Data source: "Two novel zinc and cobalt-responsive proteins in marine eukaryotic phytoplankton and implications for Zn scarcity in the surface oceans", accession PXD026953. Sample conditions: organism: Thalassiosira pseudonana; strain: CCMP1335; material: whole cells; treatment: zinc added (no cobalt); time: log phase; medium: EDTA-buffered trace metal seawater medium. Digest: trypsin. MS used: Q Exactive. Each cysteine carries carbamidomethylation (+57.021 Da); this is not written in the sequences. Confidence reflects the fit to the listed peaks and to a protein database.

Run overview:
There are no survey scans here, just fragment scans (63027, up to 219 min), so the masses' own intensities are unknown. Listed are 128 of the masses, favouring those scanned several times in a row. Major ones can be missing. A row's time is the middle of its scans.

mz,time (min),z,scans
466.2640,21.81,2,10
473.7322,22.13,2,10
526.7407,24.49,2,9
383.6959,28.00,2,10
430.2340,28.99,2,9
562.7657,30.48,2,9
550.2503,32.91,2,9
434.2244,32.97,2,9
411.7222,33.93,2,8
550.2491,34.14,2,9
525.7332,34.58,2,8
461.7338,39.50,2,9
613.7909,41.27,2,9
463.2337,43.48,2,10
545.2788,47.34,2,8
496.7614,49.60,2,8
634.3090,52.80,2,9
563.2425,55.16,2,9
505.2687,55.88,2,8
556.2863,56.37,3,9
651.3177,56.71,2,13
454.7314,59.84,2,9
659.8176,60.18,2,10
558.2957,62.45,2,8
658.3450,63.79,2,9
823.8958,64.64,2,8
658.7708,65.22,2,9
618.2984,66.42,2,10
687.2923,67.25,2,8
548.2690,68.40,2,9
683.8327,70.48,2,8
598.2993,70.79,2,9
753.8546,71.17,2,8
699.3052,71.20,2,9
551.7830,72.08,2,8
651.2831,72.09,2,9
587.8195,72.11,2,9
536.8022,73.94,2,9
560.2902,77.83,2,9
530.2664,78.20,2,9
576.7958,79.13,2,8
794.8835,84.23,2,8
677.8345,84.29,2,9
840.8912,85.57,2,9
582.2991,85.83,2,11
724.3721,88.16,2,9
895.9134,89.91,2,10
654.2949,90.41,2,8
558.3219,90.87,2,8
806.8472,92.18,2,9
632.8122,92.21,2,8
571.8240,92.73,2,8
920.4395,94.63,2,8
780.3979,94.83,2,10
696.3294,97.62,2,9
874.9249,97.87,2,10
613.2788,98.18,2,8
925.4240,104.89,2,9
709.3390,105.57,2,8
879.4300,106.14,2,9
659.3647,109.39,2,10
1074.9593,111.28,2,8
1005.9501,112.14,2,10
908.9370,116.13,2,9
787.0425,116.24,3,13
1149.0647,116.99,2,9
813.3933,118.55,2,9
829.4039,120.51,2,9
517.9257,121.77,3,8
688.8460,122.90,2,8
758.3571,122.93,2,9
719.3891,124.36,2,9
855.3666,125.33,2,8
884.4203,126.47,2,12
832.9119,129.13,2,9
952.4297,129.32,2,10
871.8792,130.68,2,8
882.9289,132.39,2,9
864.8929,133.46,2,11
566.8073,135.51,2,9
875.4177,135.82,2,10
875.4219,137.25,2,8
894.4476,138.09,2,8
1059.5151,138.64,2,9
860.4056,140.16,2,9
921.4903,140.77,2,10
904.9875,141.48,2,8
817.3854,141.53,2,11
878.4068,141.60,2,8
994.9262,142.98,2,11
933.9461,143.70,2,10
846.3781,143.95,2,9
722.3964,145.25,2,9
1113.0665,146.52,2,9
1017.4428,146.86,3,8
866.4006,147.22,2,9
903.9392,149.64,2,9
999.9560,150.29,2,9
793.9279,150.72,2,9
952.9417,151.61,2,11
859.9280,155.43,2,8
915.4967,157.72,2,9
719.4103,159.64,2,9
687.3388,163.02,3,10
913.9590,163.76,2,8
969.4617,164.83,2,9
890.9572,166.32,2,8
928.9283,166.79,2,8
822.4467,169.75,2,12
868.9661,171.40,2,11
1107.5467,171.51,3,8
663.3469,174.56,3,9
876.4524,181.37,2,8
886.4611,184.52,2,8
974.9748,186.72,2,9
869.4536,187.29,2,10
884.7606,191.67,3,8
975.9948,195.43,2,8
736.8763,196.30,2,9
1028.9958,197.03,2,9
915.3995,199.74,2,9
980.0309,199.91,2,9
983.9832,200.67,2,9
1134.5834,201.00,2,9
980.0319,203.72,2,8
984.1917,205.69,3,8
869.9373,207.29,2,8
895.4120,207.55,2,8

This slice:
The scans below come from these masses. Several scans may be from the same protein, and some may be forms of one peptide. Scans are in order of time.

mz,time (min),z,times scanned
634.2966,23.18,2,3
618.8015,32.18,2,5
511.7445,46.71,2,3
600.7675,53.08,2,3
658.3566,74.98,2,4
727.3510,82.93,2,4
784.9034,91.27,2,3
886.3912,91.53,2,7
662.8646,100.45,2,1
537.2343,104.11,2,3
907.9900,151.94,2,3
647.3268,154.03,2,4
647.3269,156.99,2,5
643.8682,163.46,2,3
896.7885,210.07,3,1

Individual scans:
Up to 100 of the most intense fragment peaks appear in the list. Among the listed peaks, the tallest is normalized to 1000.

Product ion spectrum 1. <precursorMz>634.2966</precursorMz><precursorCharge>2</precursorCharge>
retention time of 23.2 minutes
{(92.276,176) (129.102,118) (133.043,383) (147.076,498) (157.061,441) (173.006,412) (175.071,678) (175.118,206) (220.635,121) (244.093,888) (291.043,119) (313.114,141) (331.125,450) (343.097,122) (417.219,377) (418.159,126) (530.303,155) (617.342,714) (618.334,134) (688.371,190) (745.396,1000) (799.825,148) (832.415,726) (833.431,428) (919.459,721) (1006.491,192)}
Interpretation: SSSSSSGASLNQR, very high, 99%
Ion assignments:
175.12  y1
417.22  y3
530.30  y4
617.34  y5
688.37  y6
745.40  y7
832.42  y8
919.46  y9
1006.49  y10
175.07  b2
157.06  b2-H2O
244.09  b3-H2O
331.13  b4-H2O
418.16  b5-H2O
147.08  a2

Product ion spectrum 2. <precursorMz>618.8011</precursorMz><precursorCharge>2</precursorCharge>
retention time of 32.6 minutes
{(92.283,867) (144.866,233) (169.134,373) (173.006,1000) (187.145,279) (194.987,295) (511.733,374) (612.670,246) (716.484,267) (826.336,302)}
Interpretation: LTPVESSSSDSK, low, 60%
Ion assignments:
826.34  y8
511.73  y10^2
187.15  a2

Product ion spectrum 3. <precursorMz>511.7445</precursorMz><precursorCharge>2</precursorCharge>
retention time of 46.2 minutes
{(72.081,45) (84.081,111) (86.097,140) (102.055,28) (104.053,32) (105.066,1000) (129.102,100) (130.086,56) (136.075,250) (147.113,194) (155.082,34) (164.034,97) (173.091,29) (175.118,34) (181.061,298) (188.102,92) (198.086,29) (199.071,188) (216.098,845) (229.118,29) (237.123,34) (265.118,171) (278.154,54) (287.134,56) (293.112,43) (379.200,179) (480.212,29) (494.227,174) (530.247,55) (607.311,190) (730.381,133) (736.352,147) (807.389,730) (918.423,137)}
Interpretation: SQAEIDTMK, very high, 99%
Ion assignments:
147.11  y1
278.15  y2
379.20  y3
494.23  y4
607.31  y5
736.35  y6
807.39  y7
216.10  b2
287.13  b3
129.10  y1-H2O
130.09  y1-NH3
918.42  y8-NH3
198.09  b2-H2O
199.07  b2-NH3
188.10  a2
229.12  internal ID
84.08  K-NH3 immonium
86.10  L/I immonium
102.06  E immonium
104.05  M immonium

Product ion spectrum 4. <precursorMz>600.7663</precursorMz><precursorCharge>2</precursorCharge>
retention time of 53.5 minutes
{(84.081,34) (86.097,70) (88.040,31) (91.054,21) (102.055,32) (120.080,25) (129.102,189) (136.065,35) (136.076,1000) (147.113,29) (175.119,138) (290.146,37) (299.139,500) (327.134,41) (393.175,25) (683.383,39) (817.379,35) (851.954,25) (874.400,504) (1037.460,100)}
Interpretation: YYGGNENIDR, very high, 99%
Ion assignments:
175.12  y1
290.15  y2
817.38  y7
874.40  y8
1037.46  y9
327.13  b2
299.14  a2
86.10  L/I immonium
88.04  D immonium
102.06  E immonium
136.08  Y immonium

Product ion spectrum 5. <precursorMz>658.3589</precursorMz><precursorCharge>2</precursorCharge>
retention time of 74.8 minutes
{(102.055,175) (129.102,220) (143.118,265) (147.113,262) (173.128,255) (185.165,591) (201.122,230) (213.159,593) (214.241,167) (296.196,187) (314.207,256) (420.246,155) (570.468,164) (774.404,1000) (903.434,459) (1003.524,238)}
Interpretation: VLTVEPGEASSVK, very high, 99%
Ion assignments:
147.11  y1
420.25  y4
774.40  y8
903.43  y9
213.16  b2
314.21  b3
129.10  y1-H2O
296.20  b3-H2O
185.17  a2
173.13  internal TV-CO
201.12  internal TV
102.06  E immonium

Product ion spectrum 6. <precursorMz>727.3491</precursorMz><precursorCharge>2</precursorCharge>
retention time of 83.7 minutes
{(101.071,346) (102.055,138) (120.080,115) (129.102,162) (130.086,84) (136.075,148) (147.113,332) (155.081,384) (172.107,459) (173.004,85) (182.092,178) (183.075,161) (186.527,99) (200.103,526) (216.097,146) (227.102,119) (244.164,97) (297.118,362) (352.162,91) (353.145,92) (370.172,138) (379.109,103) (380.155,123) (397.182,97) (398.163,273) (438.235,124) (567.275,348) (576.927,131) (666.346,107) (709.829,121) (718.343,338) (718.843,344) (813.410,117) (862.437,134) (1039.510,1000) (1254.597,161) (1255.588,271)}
Interpretation: QANTPEFVEYQK, very high, 99%
Ion assignments:
147.11  y1
438.24  y3
567.28  y4
666.35  y5
813.41  y6
1039.51  y8
1254.60  y10
200.10  b2
129.10  y1-H2O
130.09  y1-NH3
182.09  b2-H2O
183.08  b2-NH3
297.12  b3-NH3
397.18  b4-H2O
398.16  b4-NH3
101.07  a1
172.11  a2
718.34  precursor-H2O^2
718.84  precursor-NH3^2
216.10  internal NT
227.10  internal PE
102.06  E immonium
120.08  F immonium
136.08  Y immonium

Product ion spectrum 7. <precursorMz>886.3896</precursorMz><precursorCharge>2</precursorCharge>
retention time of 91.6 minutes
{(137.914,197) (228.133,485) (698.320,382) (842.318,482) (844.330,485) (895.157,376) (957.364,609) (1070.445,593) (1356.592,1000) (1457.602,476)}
Interpretation: LNSTTGQIDYDEMER, high, 90%
Ion assignments:
957.36  y7
1070.45  y8
1356.59  y11
1457.60  y12
228.13  b2

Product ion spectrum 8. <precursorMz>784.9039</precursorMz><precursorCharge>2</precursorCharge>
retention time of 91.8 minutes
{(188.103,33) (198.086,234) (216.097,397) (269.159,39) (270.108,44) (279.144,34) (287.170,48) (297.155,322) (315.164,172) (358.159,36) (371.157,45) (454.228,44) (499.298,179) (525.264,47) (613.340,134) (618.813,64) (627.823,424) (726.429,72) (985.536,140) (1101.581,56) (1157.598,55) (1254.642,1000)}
Interpretation: NTVPGDTSALNPGGIR, high, 90%
Ion assignments:
499.30  y5
613.34  y6
726.43  y7
985.54  y10
1157.60  y12
1254.64  y13
627.82  y13^2
216.10  b2
315.16  b3
618.81  y13-H2O^2
198.09  b2-H2O
297.16  b3-H2O
188.10  a2
287.17  a3
270.11  internal PGD
371.16  internal PGDT

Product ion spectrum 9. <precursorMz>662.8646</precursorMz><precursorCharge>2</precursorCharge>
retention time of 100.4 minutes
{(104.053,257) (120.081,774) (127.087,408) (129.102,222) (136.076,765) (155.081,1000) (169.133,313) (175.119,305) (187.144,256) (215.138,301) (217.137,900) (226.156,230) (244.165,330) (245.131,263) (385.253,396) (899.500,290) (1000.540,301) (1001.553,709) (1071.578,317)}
Interpretation: GPVATTINADPLR, very high, 99%
Ion assignments:
175.12  y1
385.25  y3
899.50  y8
1000.54  y9
1071.58  y10
155.08  b2
127.09  a2
226.16  a3

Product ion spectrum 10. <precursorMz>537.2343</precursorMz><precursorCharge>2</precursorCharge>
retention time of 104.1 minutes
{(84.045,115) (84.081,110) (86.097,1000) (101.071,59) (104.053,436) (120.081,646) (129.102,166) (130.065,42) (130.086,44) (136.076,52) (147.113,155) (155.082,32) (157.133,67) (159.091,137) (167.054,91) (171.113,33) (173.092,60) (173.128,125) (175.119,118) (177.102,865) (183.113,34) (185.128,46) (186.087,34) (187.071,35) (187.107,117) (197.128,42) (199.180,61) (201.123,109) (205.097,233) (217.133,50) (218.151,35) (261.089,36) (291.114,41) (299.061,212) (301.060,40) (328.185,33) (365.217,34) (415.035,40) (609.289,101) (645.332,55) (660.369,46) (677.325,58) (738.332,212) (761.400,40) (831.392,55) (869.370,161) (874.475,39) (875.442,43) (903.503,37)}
Interpretation: GFMEEDFAK, very high, 99%
Ion assignments:
147.11  y1
218.15  y2
365.22  y3
609.29  y5
738.33  y6
869.37  y7
205.10  b2
129.10  y1-H2O
130.09  y1-NH3
201.12  y2-NH3
177.10  a2
261.09  internal ME
84.05  E-H2O immonium
84.08  K-NH3 immonium
104.05  M immonium
120.08  F immonium

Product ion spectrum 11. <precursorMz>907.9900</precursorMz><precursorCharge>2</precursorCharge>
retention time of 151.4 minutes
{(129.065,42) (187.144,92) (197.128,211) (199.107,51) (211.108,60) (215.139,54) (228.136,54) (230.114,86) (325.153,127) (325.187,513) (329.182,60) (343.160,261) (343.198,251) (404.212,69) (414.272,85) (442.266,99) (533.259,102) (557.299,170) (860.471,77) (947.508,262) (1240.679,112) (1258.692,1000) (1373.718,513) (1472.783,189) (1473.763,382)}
Interpretation: LTQVDPTLSTLIEQEK, very high, 99%
Ion assignments:
404.21  y3
533.26  y4
860.47  y7
947.51  y8
1258.69  y11
1373.72  y12
1472.78  y13
215.14  b2
343.20  b3
442.27  b4
557.30  b5
1240.68  y11-H2O
197.13  b2-H2O
325.19  b3-H2O
187.14  a2
414.27  a4
199.11  internal PT
228.14  internal QV
230.11  internal TQ
329.18  internal TQV
343.16  internal QVD

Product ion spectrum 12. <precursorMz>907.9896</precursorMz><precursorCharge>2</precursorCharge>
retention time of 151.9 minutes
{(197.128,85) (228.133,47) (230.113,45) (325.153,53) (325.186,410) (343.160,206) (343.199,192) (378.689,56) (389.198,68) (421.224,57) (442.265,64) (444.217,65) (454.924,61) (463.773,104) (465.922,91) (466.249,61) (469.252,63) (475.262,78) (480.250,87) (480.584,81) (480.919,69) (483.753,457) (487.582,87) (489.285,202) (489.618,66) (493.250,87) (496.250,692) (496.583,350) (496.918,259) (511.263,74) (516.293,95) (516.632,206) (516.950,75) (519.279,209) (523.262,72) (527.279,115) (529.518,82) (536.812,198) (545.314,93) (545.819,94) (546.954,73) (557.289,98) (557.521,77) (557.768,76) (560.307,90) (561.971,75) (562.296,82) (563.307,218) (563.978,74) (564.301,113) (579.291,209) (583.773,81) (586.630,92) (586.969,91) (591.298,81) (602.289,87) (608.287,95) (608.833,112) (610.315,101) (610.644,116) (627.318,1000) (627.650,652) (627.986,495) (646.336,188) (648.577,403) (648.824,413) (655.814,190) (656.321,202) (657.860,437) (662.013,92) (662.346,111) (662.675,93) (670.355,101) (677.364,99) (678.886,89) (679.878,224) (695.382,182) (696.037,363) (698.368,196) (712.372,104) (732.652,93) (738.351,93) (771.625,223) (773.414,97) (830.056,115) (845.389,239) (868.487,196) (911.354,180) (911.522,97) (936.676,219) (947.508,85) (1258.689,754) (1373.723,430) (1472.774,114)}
Same precursor as scan 11. The peaks in common include scan 11's b3, b4, b5, y8, y11, y12 and y13.
Interpretation: LTQVDPTLSTLIEQEK, high, 90%
Ion assignments:
646.34  y5
947.51  y8
1258.69  y11
1373.72  y12
1472.77  y13
343.20  b3
442.27  b4
557.29  b5
868.49  b8
197.13  b2-H2O
325.19  b3-H2O

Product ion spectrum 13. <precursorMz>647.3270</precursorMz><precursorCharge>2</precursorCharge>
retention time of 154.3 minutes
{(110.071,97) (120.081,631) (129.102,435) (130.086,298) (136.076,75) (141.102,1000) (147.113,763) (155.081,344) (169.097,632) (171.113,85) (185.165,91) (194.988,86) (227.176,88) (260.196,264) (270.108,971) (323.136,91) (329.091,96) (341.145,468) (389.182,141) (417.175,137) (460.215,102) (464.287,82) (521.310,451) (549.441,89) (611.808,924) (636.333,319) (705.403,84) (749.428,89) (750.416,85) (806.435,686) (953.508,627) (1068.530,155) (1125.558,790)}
Interpretation: APGDFGLDGGFLK, very high, 99%
Ion assignments:
147.11  y1
260.20  y2
464.29  y4
521.31  y5
636.33  y6
749.43  y7
806.44  y8
953.51  y9
1068.53  y10
1125.56  y11
611.81  y12^2
169.10  b2
341.15  b4
129.10  y1-H2O
130.09  y1-NH3
323.14  b4-H2O
141.10  a2
155.08  internal PG
171.11  internal GL
270.11  internal PGD
417.18  internal PGDF
120.08  F immonium

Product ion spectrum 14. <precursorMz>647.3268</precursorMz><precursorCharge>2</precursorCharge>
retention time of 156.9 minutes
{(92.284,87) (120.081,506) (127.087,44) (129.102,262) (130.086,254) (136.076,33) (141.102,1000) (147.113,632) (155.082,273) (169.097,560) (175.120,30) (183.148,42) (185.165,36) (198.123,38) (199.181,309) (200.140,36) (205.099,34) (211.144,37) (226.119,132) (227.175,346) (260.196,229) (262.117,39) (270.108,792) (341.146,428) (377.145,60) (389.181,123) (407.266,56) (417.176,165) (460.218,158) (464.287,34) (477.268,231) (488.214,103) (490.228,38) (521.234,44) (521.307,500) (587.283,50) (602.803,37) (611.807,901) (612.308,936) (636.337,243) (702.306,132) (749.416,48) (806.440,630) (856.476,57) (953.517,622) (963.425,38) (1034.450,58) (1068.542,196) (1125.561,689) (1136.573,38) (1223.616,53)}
The same precursor as scan 13, but 3 min later. Recurring here: scan 13's y5, y6, y7, y8, y9, y10, y11 and y12^2.
Interpretation: APGDFGLDGGFLK, very high, 99%
Ion assignments:
147.11  y1
260.20  y2
407.27  y3
464.29  y4
521.31  y5
636.34  y6
749.42  y7
806.44  y8
953.52  y9
1068.54  y10
1125.56  y11
611.81  y12^2
169.10  b2
226.12  b3
341.15  b4
488.21  b5
1034.45  b11
129.10  y1-H2O
130.09  y1-NH3
602.80  y12-H2O^2
141.10  a2
198.12  a3
460.22  a5
127.09  internal PG-CO
155.08  internal PG
205.10  internal FG
262.12  internal GGF
270.11  internal PGD
377.15  internal GDFG
417.18  internal PGDF
587.28  internal PGDFGL
120.08  F immonium
612.31  y12^2 isotope

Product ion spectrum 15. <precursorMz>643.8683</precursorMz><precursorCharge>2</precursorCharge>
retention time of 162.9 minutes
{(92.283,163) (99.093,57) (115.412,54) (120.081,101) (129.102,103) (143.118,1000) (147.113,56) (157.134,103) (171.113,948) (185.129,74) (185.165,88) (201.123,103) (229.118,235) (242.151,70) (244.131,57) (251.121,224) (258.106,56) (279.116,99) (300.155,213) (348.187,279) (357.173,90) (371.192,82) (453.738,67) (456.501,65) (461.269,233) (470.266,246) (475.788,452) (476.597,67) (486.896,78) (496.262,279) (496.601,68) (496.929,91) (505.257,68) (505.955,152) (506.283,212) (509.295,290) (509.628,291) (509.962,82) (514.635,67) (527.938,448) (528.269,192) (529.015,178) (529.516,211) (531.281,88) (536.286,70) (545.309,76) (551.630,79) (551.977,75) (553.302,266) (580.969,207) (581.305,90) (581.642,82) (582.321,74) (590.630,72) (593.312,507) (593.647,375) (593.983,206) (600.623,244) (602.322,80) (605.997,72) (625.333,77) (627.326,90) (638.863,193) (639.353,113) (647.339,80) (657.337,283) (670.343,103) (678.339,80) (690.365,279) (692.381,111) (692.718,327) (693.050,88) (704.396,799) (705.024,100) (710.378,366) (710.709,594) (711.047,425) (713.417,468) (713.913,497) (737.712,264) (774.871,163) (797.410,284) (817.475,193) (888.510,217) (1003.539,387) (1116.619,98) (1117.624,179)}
Interpretation: AVLDALGSVLSNK, very high, 99%
Ion assignments:
147.11  y1
348.19  y3
461.27  y4
704.40  y7
817.48  y8
888.51  y9
1003.54  y10
1116.62  y11
171.11  b2
470.27  b5
129.10  y1-H2O
244.13  y2-NH3
143.12  a2
242.15  internal ALG
300.16  internal LDA

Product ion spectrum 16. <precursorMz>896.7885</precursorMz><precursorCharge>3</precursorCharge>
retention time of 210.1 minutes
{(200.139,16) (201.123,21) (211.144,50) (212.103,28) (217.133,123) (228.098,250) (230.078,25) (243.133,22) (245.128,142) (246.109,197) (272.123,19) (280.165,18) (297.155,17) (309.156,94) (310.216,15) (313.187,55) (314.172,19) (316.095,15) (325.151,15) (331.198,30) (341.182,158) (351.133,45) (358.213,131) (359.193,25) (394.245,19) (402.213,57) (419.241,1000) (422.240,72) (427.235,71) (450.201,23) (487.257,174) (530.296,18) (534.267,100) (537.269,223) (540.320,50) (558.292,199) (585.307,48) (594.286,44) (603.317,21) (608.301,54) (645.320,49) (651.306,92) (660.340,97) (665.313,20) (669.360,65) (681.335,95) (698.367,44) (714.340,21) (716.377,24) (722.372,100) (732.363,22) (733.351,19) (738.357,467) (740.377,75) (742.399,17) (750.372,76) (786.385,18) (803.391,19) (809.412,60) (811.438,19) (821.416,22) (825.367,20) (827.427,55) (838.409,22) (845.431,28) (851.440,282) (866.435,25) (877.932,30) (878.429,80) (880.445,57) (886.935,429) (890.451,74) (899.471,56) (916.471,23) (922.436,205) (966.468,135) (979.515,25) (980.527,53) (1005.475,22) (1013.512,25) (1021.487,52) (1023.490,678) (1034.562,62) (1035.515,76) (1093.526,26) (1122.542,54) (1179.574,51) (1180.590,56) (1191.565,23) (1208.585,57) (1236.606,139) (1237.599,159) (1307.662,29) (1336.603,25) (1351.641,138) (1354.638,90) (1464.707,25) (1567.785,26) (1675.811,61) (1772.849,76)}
Interpretation: SASLPFLEAPPNLDGGVGDLGFDPFR, high, 90%
Ion assignments:
419.24  y3
534.27  y4
681.34  y5
738.36  y6
851.44  y7
966.47  y8
1023.49  y9
1179.57  y11
1236.61  y12
1351.64  y13
1464.71  y14
1675.81  y16
838.41  y16^2
1772.85  y17
886.94  y17^2
246.11  b3
359.19  b4
603.32  b6
845.43  b8
916.47  b9
402.21  y3-NH3
1005.48  y9-H2O
877.93  y17-H2O^2
878.43  y17-NH3^2
228.10  b3-H2O
341.18  b4-H2O
585.31  b6-H2O
827.43  b8-H2O
331.20  a4
201.12  internal SL
211.14  internal LP
212.10  internal PN
217.13  internal PF-CO
230.08  internal DGG
243.13  internal LE
245.13  internal PF
272.12  internal VGD
309.16  internal PPN
314.17  internal LEA
358.21  internal LPF
422.24  internal PPNL
487.26  internal PFLE
537.27  internal PPNLD
558.29  internal PFLEA
594.29  internal PPNLDG
1237.60  y12 isotope

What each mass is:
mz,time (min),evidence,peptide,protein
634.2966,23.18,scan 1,SSSSSSGASLNQR,Serine hydroxymethyltransferase (B5YLQ7)
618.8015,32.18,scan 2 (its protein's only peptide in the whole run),LTPVESSSSDSK (uncertain),"Peptidase S9 prolyl oligopeptidase catalytic domain-containing protein (B8BXB3), if the peptide is right (rests on one peptide)"
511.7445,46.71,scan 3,SQAEIDTMK,Lhcr4
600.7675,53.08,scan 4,YYGGNENIDR,Serine hydroxymethyltransferase (B5YLQ7)
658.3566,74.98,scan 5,VLTVEPGEASSVK,Uncharacterized protein (B8BR65)
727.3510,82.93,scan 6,QANTPEFVEYQK,Serine hydroxymethyltransferase (B5YLQ7)
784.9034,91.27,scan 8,NTVPGDTSALNPGGIR,Serine hydroxymethyltransferase (B5YLQ7)
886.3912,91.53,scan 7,LNSTTGQIDYDEMER,Serine hydroxymethyltransferase (B5YLQ7)
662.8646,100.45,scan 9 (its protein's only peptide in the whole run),GPVATTINADPLR,Peptidase C1A papain C-terminal domain-containing protein (B8LDQ9) (rests on one peptide)
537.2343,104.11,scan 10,GFMEEDFAK,Serine hydroxymethyltransferase (B5YLQ7)
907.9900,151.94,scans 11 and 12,LTQVDPTLSTLIEQEK,Serine hydroxymethyltransferase (B5YLQ7)
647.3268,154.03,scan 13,APGDFGLDGGFLK,Lhcr4
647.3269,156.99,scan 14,APGDFGLDGGFLK,Lhcr4
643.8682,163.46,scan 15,AVLDALGSVLSNK,Serine hydroxymethyltransferase (B5YLQ7)
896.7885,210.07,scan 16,SASLPFLEAPPNLDGGVGDLGFDPFR,Lhcr4

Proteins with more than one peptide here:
- Scans 1, 4, 6, 7, 8, 10, 11, 12 and 15: 8 peptides of Serine hydroxymethyltransferase (THAPS_269942, B5YLQ7, Thalassiosira pseudonana). These scans cover residues 47-75, 94-106, 116-125, 208-222, 351-362, 421-436 and 446-454 of its 531 residues.
- Scans 3, 13, 14 and 16: 3 peptides of Fucoxanthin chl a/c light-harvesting protein (Lhcr4, B8C0K3, Thalassiosira pseudonana). These scans cover residues 34-59, 149-161 and 164-172 of its 203 residues.